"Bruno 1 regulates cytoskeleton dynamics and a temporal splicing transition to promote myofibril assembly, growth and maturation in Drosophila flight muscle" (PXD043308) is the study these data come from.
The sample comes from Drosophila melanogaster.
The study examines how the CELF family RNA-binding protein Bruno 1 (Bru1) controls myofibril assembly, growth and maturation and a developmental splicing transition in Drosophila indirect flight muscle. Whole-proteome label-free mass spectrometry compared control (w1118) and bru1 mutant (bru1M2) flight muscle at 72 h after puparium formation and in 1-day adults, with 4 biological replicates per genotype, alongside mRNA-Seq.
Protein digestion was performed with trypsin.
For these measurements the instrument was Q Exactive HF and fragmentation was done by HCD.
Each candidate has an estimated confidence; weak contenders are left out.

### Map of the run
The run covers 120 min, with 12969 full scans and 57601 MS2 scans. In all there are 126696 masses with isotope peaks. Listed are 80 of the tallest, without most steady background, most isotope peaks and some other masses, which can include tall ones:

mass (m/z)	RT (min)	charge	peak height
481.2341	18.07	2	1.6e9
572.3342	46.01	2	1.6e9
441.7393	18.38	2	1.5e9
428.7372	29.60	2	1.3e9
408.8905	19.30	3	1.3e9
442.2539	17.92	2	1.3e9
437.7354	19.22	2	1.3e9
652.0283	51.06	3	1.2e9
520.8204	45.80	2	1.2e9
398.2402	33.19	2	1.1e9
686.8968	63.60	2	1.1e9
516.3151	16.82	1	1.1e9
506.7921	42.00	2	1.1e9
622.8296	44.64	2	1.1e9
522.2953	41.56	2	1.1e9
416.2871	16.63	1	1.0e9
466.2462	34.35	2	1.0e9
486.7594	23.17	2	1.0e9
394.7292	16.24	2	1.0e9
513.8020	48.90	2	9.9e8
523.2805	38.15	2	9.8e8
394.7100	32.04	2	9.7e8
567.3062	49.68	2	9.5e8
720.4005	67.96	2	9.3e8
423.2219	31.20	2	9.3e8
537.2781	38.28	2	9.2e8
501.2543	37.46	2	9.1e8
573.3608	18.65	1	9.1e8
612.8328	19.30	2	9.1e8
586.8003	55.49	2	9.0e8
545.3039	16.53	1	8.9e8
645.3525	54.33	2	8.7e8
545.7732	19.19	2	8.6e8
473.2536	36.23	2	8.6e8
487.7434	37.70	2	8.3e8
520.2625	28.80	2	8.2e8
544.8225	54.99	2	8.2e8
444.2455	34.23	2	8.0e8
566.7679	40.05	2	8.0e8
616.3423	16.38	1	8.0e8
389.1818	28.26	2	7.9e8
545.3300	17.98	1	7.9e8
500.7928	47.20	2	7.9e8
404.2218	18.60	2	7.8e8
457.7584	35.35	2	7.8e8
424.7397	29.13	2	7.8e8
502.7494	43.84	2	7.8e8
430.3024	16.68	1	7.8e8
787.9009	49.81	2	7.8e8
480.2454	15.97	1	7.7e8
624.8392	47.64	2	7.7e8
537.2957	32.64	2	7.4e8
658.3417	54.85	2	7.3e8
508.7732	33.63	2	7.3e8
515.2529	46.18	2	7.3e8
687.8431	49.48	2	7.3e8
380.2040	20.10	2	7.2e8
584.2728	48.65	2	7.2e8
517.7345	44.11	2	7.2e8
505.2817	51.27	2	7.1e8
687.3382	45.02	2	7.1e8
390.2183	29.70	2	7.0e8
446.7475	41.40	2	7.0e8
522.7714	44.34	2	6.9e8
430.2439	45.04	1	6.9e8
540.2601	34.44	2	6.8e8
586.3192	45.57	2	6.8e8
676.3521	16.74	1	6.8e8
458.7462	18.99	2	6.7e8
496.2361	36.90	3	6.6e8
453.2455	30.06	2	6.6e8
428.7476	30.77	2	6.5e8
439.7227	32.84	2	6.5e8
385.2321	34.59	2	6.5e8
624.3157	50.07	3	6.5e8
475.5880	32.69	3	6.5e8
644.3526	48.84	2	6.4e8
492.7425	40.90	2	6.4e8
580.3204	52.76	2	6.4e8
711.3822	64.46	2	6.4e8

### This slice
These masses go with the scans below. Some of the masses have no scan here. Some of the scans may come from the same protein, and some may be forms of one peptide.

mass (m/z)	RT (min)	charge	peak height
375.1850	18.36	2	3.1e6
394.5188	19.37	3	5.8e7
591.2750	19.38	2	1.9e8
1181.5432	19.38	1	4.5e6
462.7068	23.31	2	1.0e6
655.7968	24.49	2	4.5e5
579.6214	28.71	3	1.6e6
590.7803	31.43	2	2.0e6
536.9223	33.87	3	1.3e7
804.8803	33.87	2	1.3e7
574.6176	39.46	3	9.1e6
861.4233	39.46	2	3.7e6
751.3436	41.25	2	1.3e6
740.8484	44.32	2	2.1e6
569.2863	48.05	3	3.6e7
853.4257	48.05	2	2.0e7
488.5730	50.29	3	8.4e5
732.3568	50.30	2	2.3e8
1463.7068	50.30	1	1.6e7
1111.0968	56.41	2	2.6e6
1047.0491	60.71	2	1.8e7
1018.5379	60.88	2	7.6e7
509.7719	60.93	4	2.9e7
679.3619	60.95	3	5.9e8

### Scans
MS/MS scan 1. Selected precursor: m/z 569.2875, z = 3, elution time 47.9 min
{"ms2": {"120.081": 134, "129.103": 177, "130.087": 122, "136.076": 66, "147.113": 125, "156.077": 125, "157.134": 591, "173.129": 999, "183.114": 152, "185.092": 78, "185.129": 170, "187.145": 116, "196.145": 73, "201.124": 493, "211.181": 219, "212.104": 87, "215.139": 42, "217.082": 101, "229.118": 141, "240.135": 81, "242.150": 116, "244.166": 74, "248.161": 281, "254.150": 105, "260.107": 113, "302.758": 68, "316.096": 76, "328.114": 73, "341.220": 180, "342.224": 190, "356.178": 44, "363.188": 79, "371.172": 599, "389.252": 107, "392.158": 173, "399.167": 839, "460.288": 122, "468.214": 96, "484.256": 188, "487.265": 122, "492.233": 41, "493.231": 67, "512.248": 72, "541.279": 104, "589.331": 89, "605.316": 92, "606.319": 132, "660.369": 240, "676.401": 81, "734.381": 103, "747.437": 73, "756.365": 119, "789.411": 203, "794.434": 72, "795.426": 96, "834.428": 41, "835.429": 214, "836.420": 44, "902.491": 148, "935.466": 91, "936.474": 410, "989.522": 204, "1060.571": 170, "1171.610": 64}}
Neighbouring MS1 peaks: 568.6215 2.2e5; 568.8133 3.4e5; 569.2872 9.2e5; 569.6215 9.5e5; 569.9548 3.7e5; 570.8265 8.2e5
Identified fragments:
147.113 → y(1) +K
389.252 → y(3) +K[+57.0215]G
460.288 → y(4) +A
589.331 → y(5) +E
660.369 → y(6) +A
789.411 → y(7) +E
902.491 → y(8) +L
989.522 → y(9) +S
1060.571 → y(10) +A
185.129 → b(2) +AL
129.103 → y(1)-H2O
130.087 → y(1)-NH3
157.134 → a(2)
Potential peptides:
1. ALDSMQASLEAEAK[+57.0215]GK - 75%
Protein: Myosin heavy chain, muscle (Mhc, P05661), if the peptide is right

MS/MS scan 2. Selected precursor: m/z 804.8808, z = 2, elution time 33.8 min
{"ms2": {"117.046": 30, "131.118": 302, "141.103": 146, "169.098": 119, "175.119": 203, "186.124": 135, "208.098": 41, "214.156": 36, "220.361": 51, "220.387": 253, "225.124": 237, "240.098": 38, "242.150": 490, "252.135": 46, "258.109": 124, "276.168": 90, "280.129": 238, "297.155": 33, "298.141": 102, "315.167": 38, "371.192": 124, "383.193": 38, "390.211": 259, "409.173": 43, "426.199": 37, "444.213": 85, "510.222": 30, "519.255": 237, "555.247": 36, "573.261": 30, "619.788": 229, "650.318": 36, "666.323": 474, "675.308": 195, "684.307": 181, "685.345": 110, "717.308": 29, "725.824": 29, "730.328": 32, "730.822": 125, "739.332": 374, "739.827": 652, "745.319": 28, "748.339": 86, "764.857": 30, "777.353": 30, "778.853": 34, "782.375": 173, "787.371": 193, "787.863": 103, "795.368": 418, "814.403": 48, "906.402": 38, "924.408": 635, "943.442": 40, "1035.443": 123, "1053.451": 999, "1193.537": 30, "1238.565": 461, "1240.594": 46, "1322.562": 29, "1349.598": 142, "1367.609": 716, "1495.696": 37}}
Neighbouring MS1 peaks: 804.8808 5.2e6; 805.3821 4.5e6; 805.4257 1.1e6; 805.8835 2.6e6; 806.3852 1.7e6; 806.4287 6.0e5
Identified fragments:
175.119 → y(1) +R
276.168 → y(2) +T
390.211 → y(3) +N
519.255 → y(4) +E
666.323 → y(5) +F
795.368 → y(6) +E
924.408 → y(7) +E
1053.451 → y(8) +E
1238.565 → y(9) +K[+57.0215]
619.788 → y(9)++
1367.609 → y(10) +E
684.307 → y(10)++
748.339 → y(11)++ +Q
242.150 → b(2) +IQ
371.192 → b(3) +E
685.345 → b(5) +K[+57.0215]E
814.403 → b(6) +E
943.442 → b(7) +E
777.353 → y(6)-H2O
906.402 → y(7)-H2O
1035.443 → y(8)-H2O
1349.598 → y(10)-H2O
675.308 → y(10)-H2O++
739.332 → y(11)-H2O++
739.827 → y(11)-NH3++
225.124 → b(2)-NH3
214.156 → a(2)
240.098 → internal QE-H2O
258.109 → internal QE
297.155 → internal EK[+57.0215]-H2O
315.167 → internal EK[+57.0215]
426.199 → internal EK[+57.0215]E-H2O
444.213 → internal EK[+57.0215]E
Potential peptides:
1. IQEK[+57.0215]EEEFENTR - 90%
Protein: Myosin heavy chain, muscle (Mhc, P05661)

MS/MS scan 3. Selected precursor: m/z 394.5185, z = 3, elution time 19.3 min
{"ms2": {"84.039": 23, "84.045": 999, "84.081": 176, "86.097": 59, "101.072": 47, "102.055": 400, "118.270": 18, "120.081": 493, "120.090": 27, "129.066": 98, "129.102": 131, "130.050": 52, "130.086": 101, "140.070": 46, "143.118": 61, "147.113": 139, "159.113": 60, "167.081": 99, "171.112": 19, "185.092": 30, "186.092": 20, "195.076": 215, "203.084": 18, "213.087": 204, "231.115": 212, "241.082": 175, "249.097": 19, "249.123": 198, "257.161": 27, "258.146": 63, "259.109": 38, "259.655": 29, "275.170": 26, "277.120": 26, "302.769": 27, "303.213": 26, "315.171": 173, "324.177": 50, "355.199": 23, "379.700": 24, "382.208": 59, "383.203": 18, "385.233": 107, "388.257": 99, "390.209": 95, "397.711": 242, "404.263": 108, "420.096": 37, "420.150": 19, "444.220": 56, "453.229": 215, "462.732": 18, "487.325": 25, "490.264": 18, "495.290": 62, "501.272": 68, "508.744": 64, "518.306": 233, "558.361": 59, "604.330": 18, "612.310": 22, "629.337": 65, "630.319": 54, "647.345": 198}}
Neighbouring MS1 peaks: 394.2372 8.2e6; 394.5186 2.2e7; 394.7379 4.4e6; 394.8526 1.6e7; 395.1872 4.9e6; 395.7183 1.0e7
Identified fragments:
147.113 → y(1) +K
303.213 → y(2) +R
404.263 → y(3) +T
518.306 → y(4) +N
259.655 → y(4)++
647.345 → y(5) +E
324.177 → y(5)++
397.711 → y(6)++ +F
129.102 → y(1)-H2O
130.086 → y(1)-NH3
501.272 → y(4)-NH3
629.337 → y(5)-H2O
630.319 → y(5)-NH3
315.171 → y(5)-H2O++
453.229 → y(7)-H2O++
241.082 → b(2)-H2O
102.055 → a(1)
249.123 → internal EF-CO
259.109 → internal EF-H2O
277.120 → internal EF
84.045 → immonium E-H2O
84.081 → immonium K-NH3
120.081 → immonium F
Potential peptides:
1. EEEFENTRK - 99%
Protein: Myosin heavy chain, muscle (Mhc, P05661)

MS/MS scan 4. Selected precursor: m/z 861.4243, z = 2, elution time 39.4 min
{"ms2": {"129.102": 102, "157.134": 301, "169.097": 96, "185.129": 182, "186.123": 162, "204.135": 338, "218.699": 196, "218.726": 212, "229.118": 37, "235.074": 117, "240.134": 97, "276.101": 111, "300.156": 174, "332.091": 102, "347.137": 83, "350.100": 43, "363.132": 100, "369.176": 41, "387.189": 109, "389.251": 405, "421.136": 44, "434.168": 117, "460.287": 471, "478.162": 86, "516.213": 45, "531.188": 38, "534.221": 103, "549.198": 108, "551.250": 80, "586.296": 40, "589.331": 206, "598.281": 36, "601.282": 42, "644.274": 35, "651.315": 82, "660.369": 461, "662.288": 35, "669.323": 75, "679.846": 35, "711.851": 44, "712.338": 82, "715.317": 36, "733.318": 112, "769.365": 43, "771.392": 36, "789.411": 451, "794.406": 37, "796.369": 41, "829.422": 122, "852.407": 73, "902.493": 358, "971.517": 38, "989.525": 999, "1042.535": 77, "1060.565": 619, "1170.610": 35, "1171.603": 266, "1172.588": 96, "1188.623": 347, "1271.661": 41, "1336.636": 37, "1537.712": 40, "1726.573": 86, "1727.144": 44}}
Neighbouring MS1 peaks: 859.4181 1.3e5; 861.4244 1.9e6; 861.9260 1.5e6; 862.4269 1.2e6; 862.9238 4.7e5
Identified fragments:
204.135 → y(2) +GK
389.251 → y(3) +K[+57.0215]
460.287 → y(4) +A
589.331 → y(5) +E
660.369 → y(6) +A
789.411 → y(7) +E
902.493 → y(8) +L
989.525 → y(9) +S
1060.565 → y(10) +A
1188.623 → y(11) +Q
711.851 → y(13)++ +SM[+15.9949]
1537.712 → y(14) +D
769.365 → y(14)++
185.129 → b(2) +AL
300.156 → b(3) +D
387.189 → b(4) +S
534.221 → b(5) +M[+15.9949]
662.288 → b(6) +Q
733.318 → b(7) +A
129.102 → y(1)-H2O
186.123 → y(2)-H2O
771.392 → y(7)-H2O
971.517 → y(9)-H2O
1170.610 → y(11)-H2O
1171.603 → y(11)-NH3
586.296 → y(11)-NH3++
1271.661 → y(12)-CH4SO
679.846 → y(13)-CH4SO++
369.176 → b(4)-H2O
516.213 → b(5)-H2O
598.281 → b(6)-CH4SO
644.274 → b(6)-H2O
669.323 → b(7)-CH4SO
157.134 → a(2)
829.422 → precursor-CH4SO++
229.118 → internal LD
235.074 → internal SM[+15.9949]
276.101 → internal M[+15.9949]Q
332.091 → internal DSM[+15.9949]-H2O
347.137 → internal M[+15.9949]QA
350.100 → internal DSM[+15.9949]
363.132 → internal SM[+15.9949]Q
434.168 → internal SM[+15.9949]QA
478.162 → internal DSM[+15.9949]Q
Potential peptides:
1. ALDSM[+15.9949]QASLEAEAK[+57.0215]GK - 75%
Protein: Myosin heavy chain, muscle (Mhc, P05661), if the peptide is right

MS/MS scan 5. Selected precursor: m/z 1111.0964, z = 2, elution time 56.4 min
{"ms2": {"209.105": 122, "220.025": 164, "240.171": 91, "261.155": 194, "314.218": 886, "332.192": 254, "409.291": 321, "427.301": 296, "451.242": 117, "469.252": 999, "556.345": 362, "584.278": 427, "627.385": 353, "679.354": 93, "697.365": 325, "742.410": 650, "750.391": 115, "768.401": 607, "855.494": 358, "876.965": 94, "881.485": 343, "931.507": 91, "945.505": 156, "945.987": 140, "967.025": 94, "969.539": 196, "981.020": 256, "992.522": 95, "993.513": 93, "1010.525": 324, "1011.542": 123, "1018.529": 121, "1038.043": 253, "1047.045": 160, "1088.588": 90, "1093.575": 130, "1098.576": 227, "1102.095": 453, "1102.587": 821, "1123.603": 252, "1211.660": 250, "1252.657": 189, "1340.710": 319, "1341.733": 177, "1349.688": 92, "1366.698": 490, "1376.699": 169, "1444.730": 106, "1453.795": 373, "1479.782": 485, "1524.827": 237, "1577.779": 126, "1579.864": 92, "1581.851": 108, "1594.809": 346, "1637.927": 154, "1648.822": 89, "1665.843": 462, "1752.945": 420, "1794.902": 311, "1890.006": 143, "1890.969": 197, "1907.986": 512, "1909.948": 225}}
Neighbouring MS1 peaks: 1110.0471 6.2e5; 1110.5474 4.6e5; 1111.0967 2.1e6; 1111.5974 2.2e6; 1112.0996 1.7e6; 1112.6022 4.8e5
Identified fragments:
261.155 → y(2) +NK
332.192 → y(3) +A
469.252 → y(4) +H
584.278 → y(5) +D
697.365 → y(6) +L
768.401 → y(7) +A
881.485 → y(8) +I
1010.525 → y(9) +E
1123.603 → y(10) +L
1252.657 → y(11) +E
1366.698 → y(12) +N
1479.782 → y(13) +I
1594.809 → y(14) +D
1665.843 → y(15) +A
1794.902 → y(16) +E
1907.986 → y(17) +L
1047.045 → y(18)++ +K[+57.0215]
314.218 → b(2) +KK[+57.0215]
427.301 → b(3) +L
556.345 → b(4) +E
627.385 → b(5) +A
742.410 → b(6) +D
855.494 → b(7) +I
969.539 → b(8) +N
1098.576 → b(9) +E
1211.660 → b(10) +L
1340.710 → b(11) +E
1453.795 → b(12) +I
1524.827 → b(13) +A
1637.927 → b(14) +L
1752.945 → b(15) +D
876.965 → b(15)++
1890.006 → b(16) +H
945.505 → b(16)++
981.020 → b(17)++ +A
1038.043 → b(18)++ +N
451.242 → y(4)-H2O
679.354 → y(6)-H2O
750.391 → y(7)-H2O
992.522 → y(9)-H2O
993.513 → y(9)-NH3
1349.688 → y(12)-NH3
1577.779 → y(14)-NH3
1648.822 → y(15)-NH3
1890.969 → y(17)-NH3
945.987 → y(17)-NH3++
409.291 → b(3)-H2O
1102.095 → precursor-H2O++
1102.587 → precursor-NH3++
209.105 → internal HA
Potential peptides:
1. KK[+57.0215]LEADINELEIALDHANK - 35%
2. [+57.0215]-KKLEADINELEIALDHANK - 25%
3. K[+57.0215]KLEADINELEIALDHANK - 15%
Protein: Myosin heavy chain, muscle (Mhc, P05661), if the peptide is right

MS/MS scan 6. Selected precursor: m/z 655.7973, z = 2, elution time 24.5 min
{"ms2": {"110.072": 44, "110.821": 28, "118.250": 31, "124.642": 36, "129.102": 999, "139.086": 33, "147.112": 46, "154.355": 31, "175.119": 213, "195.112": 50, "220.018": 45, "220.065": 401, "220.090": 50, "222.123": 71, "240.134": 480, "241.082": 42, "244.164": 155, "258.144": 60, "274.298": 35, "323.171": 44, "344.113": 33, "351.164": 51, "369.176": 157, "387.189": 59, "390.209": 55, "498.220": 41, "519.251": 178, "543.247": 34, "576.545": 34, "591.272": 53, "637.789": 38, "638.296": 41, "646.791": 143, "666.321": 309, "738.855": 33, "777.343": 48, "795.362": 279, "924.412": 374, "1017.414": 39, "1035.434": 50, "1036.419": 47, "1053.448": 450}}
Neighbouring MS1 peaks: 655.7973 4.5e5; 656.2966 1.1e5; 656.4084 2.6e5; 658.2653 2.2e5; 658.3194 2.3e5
Against scan 2, this peptide measures about 298.17 Da lighter. Shared peaks include scan 2's y(1), y(3), y(4), y(5), y(6), y(7) and y(8).
Identified fragments:
175.119 → y(1) +R
390.209 → y(3) +NT
519.251 → y(4) +E
666.321 → y(5) +F
795.362 → y(6) +E
924.412 → y(7) +E
1053.448 → y(8) +E
591.272 → y(9)++ +K
258.144 → b(2) +EK
387.189 → b(3) +E
1035.434 → b(8)
1036.419 → y(8)-NH3
240.134 → b(2)-H2O
369.176 → b(3)-H2O
498.220 → b(4)-H2O
1017.414 → b(8)-H2O
646.791 → precursor-H2O++
Potential peptides:
1. EKEEEFENTR - 99%
Protein: Myosin heavy chain, muscle (Mhc, P05661)

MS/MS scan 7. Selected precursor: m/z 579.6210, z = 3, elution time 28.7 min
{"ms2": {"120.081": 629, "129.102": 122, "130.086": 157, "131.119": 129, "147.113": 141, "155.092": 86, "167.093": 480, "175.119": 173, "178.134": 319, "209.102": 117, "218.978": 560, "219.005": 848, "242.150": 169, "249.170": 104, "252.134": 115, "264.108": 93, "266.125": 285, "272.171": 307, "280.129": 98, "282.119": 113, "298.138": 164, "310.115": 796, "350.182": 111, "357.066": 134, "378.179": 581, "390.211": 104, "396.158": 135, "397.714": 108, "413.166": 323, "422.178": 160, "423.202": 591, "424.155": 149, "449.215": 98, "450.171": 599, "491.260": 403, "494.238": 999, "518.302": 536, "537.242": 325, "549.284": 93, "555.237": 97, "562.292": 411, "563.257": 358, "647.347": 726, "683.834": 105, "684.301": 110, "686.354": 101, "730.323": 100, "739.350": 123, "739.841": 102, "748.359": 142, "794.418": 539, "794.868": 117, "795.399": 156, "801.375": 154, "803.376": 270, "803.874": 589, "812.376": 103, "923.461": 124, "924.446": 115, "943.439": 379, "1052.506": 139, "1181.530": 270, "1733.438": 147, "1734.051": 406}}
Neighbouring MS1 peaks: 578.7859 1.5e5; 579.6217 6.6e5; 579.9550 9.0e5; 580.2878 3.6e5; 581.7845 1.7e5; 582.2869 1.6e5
Relative to scan 2, this peptide measures about 128.09 Da heavier. Recurring here: scan 2's b(2) and b(7). Shifted by that mass: that scan's y(3) to 518.302 (y(4) here), y(4) to 647.347 (y(5) here), y(5) to 794.418 (y(6) here), y(6) to 923.461 (y(7) here), y(7) to 1052.506 (y(8) here).
Identified fragments:
147.113 → y(1) +K
518.302 → y(4) +NTR
647.347 → y(5) +E
794.418 → y(6) +F
397.714 → y(6)++
923.461 → y(7) +E
1052.506 → y(8) +E
1181.530 → y(9) +E
683.834 → y(10)++ +K[+57.0215]
748.359 → y(11)++ +E
812.376 → y(12)++ +Q
242.150 → b(2) +IQ
943.439 → b(7)
129.102 → y(1)-H2O
130.086 → y(1)-NH3
739.350 → y(11)-H2O++
739.841 → y(11)-NH3++
803.376 → y(12)-H2O++
803.874 → y(12)-NH3++
537.242 → b(8)-NH3++
120.081 → immonium F
Potential peptides:
1. IQEK[+57.0215]EEEFENTRK - 70%
Protein: Myosin heavy chain, muscle (Mhc, P05661), if the peptide is right

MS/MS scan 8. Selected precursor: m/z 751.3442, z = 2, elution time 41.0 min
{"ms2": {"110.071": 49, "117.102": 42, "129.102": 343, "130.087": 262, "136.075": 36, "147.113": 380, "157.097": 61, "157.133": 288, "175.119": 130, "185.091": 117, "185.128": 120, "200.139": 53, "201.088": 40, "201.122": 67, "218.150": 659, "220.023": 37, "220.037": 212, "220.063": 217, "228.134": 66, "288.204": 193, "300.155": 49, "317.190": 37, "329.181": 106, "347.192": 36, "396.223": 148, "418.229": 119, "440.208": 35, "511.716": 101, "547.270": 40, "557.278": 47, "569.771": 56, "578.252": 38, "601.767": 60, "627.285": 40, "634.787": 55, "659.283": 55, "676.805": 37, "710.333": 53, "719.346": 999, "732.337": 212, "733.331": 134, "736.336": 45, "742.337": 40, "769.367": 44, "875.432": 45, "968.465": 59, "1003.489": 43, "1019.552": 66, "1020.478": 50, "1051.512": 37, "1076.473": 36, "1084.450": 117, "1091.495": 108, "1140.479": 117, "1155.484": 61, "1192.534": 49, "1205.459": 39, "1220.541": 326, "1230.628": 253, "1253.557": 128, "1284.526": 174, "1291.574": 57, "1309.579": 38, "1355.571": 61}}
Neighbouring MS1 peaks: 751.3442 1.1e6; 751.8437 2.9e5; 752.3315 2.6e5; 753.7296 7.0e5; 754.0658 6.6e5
Identified fragments:
147.113 → y(1) +K
218.150 → y(2) +A
347.192 → y(3) +E
418.229 → y(4) +A
769.367 → y(7) +SLE[+21.9819]
968.465 → y(9) +QA
601.767 → y(11)++ +SM[+15.9949]
659.283 → y(12)++ +D
185.128 → b(2) +AL
300.155 → b(3) +D
1084.450 → b(10)
1155.484 → b(11) +A
1284.526 → b(12) +E
1355.571 → b(13) +A
129.102 → y(1)-H2O
130.087 → y(1)-NH3
200.139 → y(2)-H2O
201.122 → y(2)-NH3
329.181 → y(3)-H2O
569.771 → y(11)-CH4SO++
1253.557 → y(12)-CH4SO
627.285 → y(12)-CH4SO++
1091.495 → b(11)-CH4SO
1220.541 → b(12)-CH4SO
1291.574 → b(13)-CH4SO
157.133 → a(2)
719.346 → precursor-CH4SO++
742.337 → precursor-H2O++
Potential peptides:
1. ALDSM[+15.9949]QASLEAEAK, carrying a sodium ion in place of a proton (+21.982 Da) at an undetermined site - 90%
Protein: Myosin heavy chain, muscle (Mhc, P05661)

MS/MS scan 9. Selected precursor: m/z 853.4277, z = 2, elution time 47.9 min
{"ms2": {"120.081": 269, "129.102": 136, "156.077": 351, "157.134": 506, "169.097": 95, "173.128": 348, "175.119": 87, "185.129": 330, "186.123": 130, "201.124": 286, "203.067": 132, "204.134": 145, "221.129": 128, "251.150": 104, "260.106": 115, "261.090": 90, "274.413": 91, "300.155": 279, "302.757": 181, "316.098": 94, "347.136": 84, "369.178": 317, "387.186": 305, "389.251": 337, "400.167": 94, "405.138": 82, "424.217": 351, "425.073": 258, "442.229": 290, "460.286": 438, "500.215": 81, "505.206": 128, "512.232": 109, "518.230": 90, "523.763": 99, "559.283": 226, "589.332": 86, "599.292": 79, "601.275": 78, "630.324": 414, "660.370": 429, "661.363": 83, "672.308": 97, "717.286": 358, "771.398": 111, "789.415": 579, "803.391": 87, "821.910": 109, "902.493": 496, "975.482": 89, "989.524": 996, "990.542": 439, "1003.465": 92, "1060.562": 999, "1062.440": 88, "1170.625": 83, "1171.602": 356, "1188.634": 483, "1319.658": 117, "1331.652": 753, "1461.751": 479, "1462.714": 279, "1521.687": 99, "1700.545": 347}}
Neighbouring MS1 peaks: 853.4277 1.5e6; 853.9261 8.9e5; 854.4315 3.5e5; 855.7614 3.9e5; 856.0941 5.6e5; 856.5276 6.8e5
Identified fragments:
204.134 → y(2) +GK
389.251 → y(3) +K[+57.0215]
460.286 → y(4) +A
589.332 → y(5) +E
660.370 → y(6) +A
789.415 → y(7) +E
902.493 → y(8) +L
989.524 → y(9) +S
1060.562 → y(10) +A
1188.634 → y(11) +Q
1319.658 → y(12) +M
185.129 → b(2) +AL
300.155 → b(3) +D
387.186 → b(4) +S
518.230 → b(5) +M
129.102 → y(1)-H2O
186.123 → y(2)-H2O
771.398 → y(7)-H2O
1170.625 → y(11)-H2O
1171.602 → y(11)-NH3
369.178 → b(4)-H2O
500.215 → b(5)-H2O
157.134 → a(2)
173.128 → internal SL-CO
201.124 → internal SL
203.067 → internal DS
260.106 → internal MQ
347.136 → internal SMQ
Potential peptides:
1. ALDSMQASLEAEAK[+57.0215]GK - 75%
Protein: Myosin heavy chain, muscle (Mhc, P05661), if the peptide is right

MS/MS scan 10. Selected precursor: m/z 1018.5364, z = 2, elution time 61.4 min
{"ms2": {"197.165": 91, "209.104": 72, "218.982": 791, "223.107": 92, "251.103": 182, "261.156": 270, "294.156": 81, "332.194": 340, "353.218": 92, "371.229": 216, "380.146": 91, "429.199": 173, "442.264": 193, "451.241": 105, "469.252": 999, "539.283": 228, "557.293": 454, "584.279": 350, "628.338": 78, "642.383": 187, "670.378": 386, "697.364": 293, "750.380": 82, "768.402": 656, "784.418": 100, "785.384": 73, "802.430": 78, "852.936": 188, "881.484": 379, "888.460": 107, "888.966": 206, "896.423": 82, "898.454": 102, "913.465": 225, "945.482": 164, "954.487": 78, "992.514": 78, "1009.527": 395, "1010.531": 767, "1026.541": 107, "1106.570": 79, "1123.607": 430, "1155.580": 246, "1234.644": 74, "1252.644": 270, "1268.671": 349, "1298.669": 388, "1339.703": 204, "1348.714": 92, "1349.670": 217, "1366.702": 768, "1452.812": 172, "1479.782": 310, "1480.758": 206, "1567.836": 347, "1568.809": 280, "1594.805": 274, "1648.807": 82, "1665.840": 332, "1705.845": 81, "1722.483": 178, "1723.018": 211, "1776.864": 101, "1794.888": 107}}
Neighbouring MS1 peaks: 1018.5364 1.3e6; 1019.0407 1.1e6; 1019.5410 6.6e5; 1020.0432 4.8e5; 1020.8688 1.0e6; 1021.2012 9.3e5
Identified fragments:
261.156 → y(2) +NK
332.194 → y(3) +A
469.252 → y(4) +H
584.279 → y(5) +D
697.364 → y(6) +L
768.402 → y(7) +A
881.484 → y(8) +I
1010.531 → y(9) +E
1123.607 → y(10) +L
1252.644 → y(11) +E
1366.702 → y(12) +N
1479.782 → y(13) +I
1594.805 → y(14) +D
1665.840 → y(15) +A
1794.888 → y(16) +E
954.487 → y(17)++ +L
371.229 → b(3) +KLE
442.264 → b(4) +A
557.293 → b(5) +D
670.378 → b(6) +I
784.418 → b(7) +N
913.465 → b(8) +E
1026.541 → b(9) +L
1155.580 → b(10) +E
1268.671 → b(11) +I
1339.703 → b(12) +A
1452.812 → b(13) +L
1567.836 → b(14) +D
852.936 → b(15)++ +H
888.460 → b(16)++ +A
945.482 → b(17)++ +N
451.241 → y(4)-H2O
750.380 → y(7)-H2O
992.514 → y(9)-H2O
1106.570 → y(10)-NH3
1234.644 → y(11)-H2O
1349.670 → y(12)-NH3
1648.807 → y(15)-NH3
1776.864 → y(16)-H2O
353.218 → b(3)-H2O
539.283 → b(5)-H2O
896.423 → b(8)-NH3
642.383 → a(6)
1009.527 → precursor-H2O++
209.104 → internal HA
429.199 → internal LEAD
888.966 → b(16)++ isotope
Potential peptides:
1. KLEADINELEIALDHANK - 99%
Protein: Myosin heavy chain, muscle (Mhc, P05661)

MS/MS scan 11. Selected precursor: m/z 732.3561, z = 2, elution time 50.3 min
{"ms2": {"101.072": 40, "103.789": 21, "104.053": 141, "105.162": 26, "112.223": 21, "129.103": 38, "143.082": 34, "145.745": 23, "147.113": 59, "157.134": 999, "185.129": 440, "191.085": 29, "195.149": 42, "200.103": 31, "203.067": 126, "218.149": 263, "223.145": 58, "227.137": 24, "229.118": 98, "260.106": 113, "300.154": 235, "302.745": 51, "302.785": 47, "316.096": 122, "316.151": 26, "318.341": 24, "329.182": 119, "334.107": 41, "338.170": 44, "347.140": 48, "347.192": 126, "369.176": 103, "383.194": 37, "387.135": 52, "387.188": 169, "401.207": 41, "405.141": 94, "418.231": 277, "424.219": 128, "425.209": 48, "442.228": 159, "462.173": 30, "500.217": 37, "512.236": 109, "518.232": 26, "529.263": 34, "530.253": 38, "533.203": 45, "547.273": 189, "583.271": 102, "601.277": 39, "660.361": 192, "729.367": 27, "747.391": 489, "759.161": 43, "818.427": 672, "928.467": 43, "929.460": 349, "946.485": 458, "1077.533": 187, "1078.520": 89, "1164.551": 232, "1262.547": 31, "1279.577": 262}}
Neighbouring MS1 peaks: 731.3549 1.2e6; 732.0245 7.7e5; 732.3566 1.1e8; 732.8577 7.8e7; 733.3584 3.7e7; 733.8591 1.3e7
Compared with scan 8, the neutral mass is about 37.98 Da lighter. Recurring here: that scan's b(2), b(3), y(1), y(2), y(3) and y(4).
Identified fragments:
147.113 → y(1) +K
218.149 → y(2) +A
347.192 → y(3) +E
418.231 → y(4) +A
547.273 → y(5) +E
660.361 → y(6) +L
747.391 → y(7) +S
818.427 → y(8) +A
946.485 → y(9) +Q
1077.533 → y(10) +M
1164.551 → y(11) +S
1279.577 → y(12) +D
185.129 → b(2) +AL
300.154 → b(3) +D
387.188 → b(4) +S
518.232 → b(5) +M
129.103 → y(1)-H2O
329.182 → y(3)-H2O
401.207 → y(4)-NH3
529.263 → y(5)-H2O
530.253 → y(5)-NH3
729.367 → y(7)-H2O
928.467 → y(9)-H2O
929.460 → y(9)-NH3
1262.547 → y(12)-NH3
369.176 → b(4)-H2O
500.217 → b(5)-H2O
157.134 → a(2)
200.103 → internal QA
203.067 → internal DS
229.118 → internal LD
260.106 → internal MQ
316.096 → internal DSM-H2O
316.151 → internal LDS
334.107 → internal DSM
347.140 → internal SMQ
101.072 → immonium Q
104.053 → immonium M
Potential peptides:
1. ALDSMQASLEAEAK - 99%
Protein: Myosin heavy chain, muscle (Mhc, P05661)

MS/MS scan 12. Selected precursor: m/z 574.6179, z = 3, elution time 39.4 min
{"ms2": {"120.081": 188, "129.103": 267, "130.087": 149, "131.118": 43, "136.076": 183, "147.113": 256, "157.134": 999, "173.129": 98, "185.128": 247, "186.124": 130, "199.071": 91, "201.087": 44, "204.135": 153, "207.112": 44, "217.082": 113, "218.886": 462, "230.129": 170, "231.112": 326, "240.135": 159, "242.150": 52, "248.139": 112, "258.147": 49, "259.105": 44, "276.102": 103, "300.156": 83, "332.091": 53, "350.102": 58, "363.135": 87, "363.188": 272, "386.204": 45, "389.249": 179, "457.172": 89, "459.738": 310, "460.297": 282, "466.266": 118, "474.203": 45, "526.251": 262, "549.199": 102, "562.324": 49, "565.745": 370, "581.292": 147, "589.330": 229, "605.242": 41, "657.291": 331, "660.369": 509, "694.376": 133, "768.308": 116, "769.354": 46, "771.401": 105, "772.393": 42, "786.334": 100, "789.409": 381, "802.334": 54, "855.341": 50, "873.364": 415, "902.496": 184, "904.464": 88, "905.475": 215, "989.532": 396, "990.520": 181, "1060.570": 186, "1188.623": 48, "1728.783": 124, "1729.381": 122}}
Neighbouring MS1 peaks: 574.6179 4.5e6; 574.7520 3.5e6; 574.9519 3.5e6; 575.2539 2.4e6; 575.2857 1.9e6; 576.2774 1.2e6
Compared with scan 8, this peptide measures about 220.16 Da heavier. The peaks in common include scan 8's b(2), b(3) and y(1). Shifted by that mass, divided by the ion's charge: scan 8's y(7) to 989.532 (y(9) here), y(9) to 1188.623 (y(11) here), y(12)++ to 769.354 (y(14)++ here).
Identified fragments:
147.113 → y(1) +K
204.135 → y(2) +G
389.249 → y(3) +K[+57.0215]
589.330 → y(5) +EA
660.369 → y(6) +A
789.409 → y(7) +E
902.496 → y(8) +L
989.532 → y(9) +S
1060.570 → y(10) +A
1188.623 → y(11) +Q
769.354 → y(14)++ +DSM[+15.9949]
185.128 → b(2) +AL
300.156 → b(3) +D
129.103 → y(1)-H2O
130.087 → y(1)-NH3
186.124 → y(2)-H2O
771.401 → y(7)-H2O
386.204 → y(7)-H2O++
802.334 → b(8)-H2O
157.134 → a(2)
201.087 → internal EA
276.102 → internal M[+15.9949]Q
332.091 → internal DSM[+15.9949]-H2O
350.102 → internal DSM[+15.9949]
363.135 → internal SM[+15.9949]Q
Potential peptides:
1. ALDSM[+15.9949]QASLEAEAK[+57.0215]GK - 90%
Protein: Myosin heavy chain, muscle (Mhc, P05661)

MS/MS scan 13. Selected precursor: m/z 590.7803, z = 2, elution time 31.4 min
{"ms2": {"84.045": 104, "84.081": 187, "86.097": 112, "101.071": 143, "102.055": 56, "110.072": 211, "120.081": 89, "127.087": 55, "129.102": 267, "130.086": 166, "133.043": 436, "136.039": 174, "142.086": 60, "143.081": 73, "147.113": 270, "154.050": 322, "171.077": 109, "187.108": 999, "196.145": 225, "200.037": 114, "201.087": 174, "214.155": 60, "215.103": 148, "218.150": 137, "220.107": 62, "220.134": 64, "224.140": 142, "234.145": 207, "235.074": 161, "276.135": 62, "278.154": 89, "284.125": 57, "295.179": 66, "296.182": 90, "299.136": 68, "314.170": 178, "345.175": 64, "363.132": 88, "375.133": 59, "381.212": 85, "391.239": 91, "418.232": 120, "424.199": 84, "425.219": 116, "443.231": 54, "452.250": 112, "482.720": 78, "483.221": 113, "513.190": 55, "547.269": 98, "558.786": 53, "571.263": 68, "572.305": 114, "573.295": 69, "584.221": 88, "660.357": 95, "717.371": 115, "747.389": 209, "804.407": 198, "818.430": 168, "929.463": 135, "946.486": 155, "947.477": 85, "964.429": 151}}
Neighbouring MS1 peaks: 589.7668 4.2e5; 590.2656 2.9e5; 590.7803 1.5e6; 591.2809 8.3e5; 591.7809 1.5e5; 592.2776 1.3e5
Against scan 11, the neutral mass is about 283.15 Da lighter. Recurring here: scan 11's y(1), y(2), y(4), y(5), y(6), y(7), y(8) and y(9). Shifted by that mass: that scan's b(5) to 235.074 (b(2) here).
Identified fragments:
147.113 → y(1) +K
218.150 → y(2) +A
418.232 → y(4) +AE
547.269 → y(5) +E
660.357 → y(6) +L
747.389 → y(7) +S
818.430 → y(8) +A
946.486 → y(9) +Q
235.074 → b(2) +SM[+15.9949]
363.132 → b(3) +Q
129.102 → y(1)-H2O
130.086 → y(1)-NH3
929.463 → y(9)-NH3
171.077 → b(2)-CH4SO
299.136 → b(3)-CH4SO
314.170 → internal LEA
84.045 → immonium E-H2O
84.081 → immonium K-NH3
86.097 → immonium L/I
101.071 → immonium Q
102.055 → immonium E
Potential peptides:
1. SM[+15.9949]QASLEAEAK - 99%
Protein: Myosin heavy chain, muscle (Mhc, P05661)

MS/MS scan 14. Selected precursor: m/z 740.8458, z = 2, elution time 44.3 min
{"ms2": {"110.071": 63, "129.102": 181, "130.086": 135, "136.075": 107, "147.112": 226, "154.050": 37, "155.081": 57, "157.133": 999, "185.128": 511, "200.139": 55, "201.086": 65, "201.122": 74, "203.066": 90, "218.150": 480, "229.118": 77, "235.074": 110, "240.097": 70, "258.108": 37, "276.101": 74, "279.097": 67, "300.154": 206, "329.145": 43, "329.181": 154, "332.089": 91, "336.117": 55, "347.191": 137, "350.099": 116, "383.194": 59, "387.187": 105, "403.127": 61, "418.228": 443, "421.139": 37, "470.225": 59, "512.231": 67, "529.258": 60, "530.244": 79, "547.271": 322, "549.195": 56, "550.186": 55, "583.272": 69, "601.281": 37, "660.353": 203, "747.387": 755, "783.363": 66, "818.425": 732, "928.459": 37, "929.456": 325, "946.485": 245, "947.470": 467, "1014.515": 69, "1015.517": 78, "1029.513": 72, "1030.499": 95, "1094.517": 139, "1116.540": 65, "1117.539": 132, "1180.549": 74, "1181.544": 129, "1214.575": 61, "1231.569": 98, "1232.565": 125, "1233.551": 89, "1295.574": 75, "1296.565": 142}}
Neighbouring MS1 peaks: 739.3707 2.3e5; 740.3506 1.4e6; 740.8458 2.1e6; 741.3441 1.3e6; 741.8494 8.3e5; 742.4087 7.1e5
Against scan 11, the neutral mass is about 16.98 Da heavier. The peaks in common include scan 11's y(1), y(2), y(3), y(4), y(5), y(6), y(7) and y(8). Shifted by that mass: that scan's y(11) to 1181.544, y(12) to 1296.565.
Identified fragments:
147.112 → y(1) +K
218.150 → y(2) +A
347.191 → y(3) +E
418.228 → y(4) +A
547.271 → y(5) +E
660.353 → y(6) +L
747.387 → y(7) +S
818.425 → y(8) +A
947.470 → y(9) +Q[+0.9840]
1181.544 → y(11) +SM[+15.9949]
1296.565 → y(12) +D
185.128 → b(2) +AL
300.154 → b(3) +D
387.187 → b(4) +S
129.102 → y(1)-H2O
130.086 → y(1)-NH3
200.139 → y(2)-H2O
201.122 → y(2)-NH3
329.181 → y(3)-H2O
529.258 → y(5)-H2O
530.244 → y(5)-NH3
929.456 → y(9)-H2O
1030.499 → y(10)-CH4SO
1117.539 → y(11)-CH4SO
1232.565 → y(12)-CH4SO
470.225 → b(5)-CH4SO
157.133 → a(2)
201.086 → internal Q[+0.9840]A
203.066 → internal DS
229.118 → internal LD
235.074 → internal SM[+15.9949]
332.089 → internal DSM[+15.9949]-H2O
350.099 → internal DSM[+15.9949]
Potential peptides:
1. ALDSM[+15.9949]Q[+0.9840]ASLEAEAK - 95%
Protein: Myosin heavy chain, muscle (Mhc, P05661)

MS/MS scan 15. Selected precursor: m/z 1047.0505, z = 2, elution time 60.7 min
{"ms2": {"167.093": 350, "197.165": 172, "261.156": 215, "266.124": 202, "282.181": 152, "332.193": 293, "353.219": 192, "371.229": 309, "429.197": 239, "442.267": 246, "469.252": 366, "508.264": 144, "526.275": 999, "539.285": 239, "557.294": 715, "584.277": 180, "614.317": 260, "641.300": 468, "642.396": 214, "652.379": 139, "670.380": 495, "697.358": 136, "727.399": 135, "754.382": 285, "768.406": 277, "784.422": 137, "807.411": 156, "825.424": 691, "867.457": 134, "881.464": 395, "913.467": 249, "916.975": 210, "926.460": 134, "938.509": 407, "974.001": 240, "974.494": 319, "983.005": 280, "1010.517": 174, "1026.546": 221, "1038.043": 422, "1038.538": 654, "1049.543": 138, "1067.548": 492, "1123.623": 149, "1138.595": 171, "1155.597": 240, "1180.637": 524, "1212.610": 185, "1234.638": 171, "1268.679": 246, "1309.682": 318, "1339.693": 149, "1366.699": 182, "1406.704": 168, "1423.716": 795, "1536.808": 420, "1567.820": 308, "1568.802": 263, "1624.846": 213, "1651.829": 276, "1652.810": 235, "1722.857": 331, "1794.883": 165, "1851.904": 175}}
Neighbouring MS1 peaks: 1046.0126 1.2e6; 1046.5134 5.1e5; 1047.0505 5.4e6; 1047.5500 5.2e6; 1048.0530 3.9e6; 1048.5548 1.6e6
Against scan 10, the neutral mass is about 57.03 Da heavier. The peaks in common include that scan's b(7), b(8), b(9), b(10), b(11), b(14), y(2) and y(3). Moved by the same mass, divided by the ion's charge: that scan's b(15)++ to 881.464, b(16)++ to 916.975, b(17)++ to 974.001, y(4) to 526.275, y(5) to 641.300.
Identified fragments:
261.156 → y(2) +NK
332.193 → y(3) +A
526.275 → y(4) +H[+57.0215]
641.300 → y(5) +D
754.382 → y(6) +L
825.424 → y(7) +A
938.509 → y(8) +I
1067.548 → y(9) +E
1180.637 → y(10) +L
1309.682 → y(11) +E
1423.716 → y(12) +N
1536.808 → y(13) +I
1651.829 → y(14) +D
1722.857 → y(15) +A
1851.904 → y(16) +E
926.460 → y(16)++
983.005 → y(17)++ +L
371.229 → b(3) +KLE
442.267 → b(4) +A
557.294 → b(5) +D
670.380 → b(6) +I
784.422 → b(7) +N
913.467 → b(8) +E
1026.546 → b(9) +L
1155.597 → b(10) +E
1268.679 → b(11) +I
1567.820 → b(14) +ALD
881.464 → b(15)++ +H[+57.0215]
916.975 → b(16)++ +A
974.001 → b(17)++ +N
508.264 → y(4)-H2O
807.411 → y(7)-H2O
1049.543 → y(9)-H2O
1406.704 → y(12)-NH3
974.494 → y(17)-NH3++
353.219 → b(3)-H2O
539.285 → b(5)-H2O
1038.043 → precursor-H2O++
1038.538 → precursor-NH3++
266.124 → internal H[+57.0215]A
429.197 → internal LEAD
Potential peptides:
1. KLEADINELEIALDH[+57.0215]ANK - 75%
Protein: Myosin heavy chain, muscle (Mhc, P05661), if the peptide is right

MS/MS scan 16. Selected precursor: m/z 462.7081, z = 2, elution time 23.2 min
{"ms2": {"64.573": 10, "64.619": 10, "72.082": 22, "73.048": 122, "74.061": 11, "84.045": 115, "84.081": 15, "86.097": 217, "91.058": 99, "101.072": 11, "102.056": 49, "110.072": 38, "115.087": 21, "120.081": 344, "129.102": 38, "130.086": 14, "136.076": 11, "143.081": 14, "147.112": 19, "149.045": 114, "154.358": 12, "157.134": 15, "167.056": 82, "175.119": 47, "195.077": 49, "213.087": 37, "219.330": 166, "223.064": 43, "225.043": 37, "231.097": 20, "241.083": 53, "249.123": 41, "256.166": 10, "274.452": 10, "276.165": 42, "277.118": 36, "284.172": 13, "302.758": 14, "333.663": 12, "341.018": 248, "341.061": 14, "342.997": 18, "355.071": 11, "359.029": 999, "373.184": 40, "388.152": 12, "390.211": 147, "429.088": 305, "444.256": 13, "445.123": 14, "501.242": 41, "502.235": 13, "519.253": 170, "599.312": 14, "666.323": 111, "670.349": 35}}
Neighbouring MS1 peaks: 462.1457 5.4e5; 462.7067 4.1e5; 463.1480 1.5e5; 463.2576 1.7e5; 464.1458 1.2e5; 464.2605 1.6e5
Against scan 6, this peptide measures about 386.18 Da lighter. Recurring here: that scan's y(1), y(3), y(4) and y(5).
Identified fragments:
175.119 → y(1) +R
276.165 → y(2) +T
390.211 → y(3) +N
519.253 → y(4) +E
666.323 → y(5) +F
333.663 → y(5)++
373.184 → y(3)-NH3
501.242 → y(4)-H2O
241.083 → b(2)-H2O
388.152 → b(3)-H2O
102.056 → a(1)
231.097 → a(2)
74.061 → immonium T
84.045 → immonium E-H2O
120.081 → immonium F
Potential peptides:
1. EEFENTR - 99%
Protein: Myosin heavy chain, muscle (Mhc, P05661)

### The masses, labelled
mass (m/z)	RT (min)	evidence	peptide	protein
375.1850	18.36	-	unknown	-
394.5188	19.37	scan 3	EEEFENTRK	Mhc
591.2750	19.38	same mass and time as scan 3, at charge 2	EEEFENTRK	Mhc
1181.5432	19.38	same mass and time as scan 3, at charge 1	EEEFENTRK	Mhc
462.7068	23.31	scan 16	EEFENTR	Mhc
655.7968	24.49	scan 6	EKEEEFENTR	Mhc
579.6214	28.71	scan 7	IQEK[+57.0215]EEEFENTRK (uncertain)	Mhc, if the peptide is right
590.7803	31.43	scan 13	SM[+15.9949]QASLEAEAK	Mhc
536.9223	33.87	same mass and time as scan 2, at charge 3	IQEK[+57.0215]EEEFENTR	Mhc
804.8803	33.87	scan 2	IQEK[+57.0215]EEEFENTR	Mhc
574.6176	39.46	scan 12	ALDSM[+15.9949]QASLEAEAK[+57.0215]GK	Mhc
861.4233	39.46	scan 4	ALDSM[+15.9949]QASLEAEAK[+57.0215]GK (uncertain)	Mhc, if the peptide is right
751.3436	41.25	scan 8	ALDSM[+15.9949]QASLEAEAK + a sodium ion in place of a proton (+21.982 Da) (site open)	Mhc
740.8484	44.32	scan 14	ALDSM[+15.9949]Q[+0.9840]ASLEAEAK	Mhc
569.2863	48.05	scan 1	ALDSMQASLEAEAK[+57.0215]GK (uncertain)	Mhc, if the peptide is right
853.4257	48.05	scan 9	ALDSMQASLEAEAK[+57.0215]GK (uncertain)	Mhc, if the peptide is right
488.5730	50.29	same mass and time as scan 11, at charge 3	ALDSMQASLEAEAK	Mhc
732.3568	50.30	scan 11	ALDSMQASLEAEAK	Mhc
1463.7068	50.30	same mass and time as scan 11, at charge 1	ALDSMQASLEAEAK	Mhc
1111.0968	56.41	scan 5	KK[+57.0215]LEADINELEIALDHANK (only a guess)	Mhc, if the peptide is right
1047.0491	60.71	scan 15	KLEADINELEIALDH[+57.0215]ANK (uncertain)	Mhc, if the peptide is right
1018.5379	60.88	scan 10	KLEADINELEIALDHANK	Mhc
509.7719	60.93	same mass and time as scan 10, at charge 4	KLEADINELEIALDHANK	Mhc
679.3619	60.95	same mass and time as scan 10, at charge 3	KLEADINELEIALDHANK	Mhc

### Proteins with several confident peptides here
- Scans 2, 3, 6, 8, 10, 11, 12, 13, 14 and 16: 8 peptides of Myosin heavy chain, muscle (Mhc, P05661). These scans cover residues 1575-1587, 1592-1607 and 1616-1633 of its 1962 residues. Scans 1, 4, 5, 7, 9 and 15 may belong here too.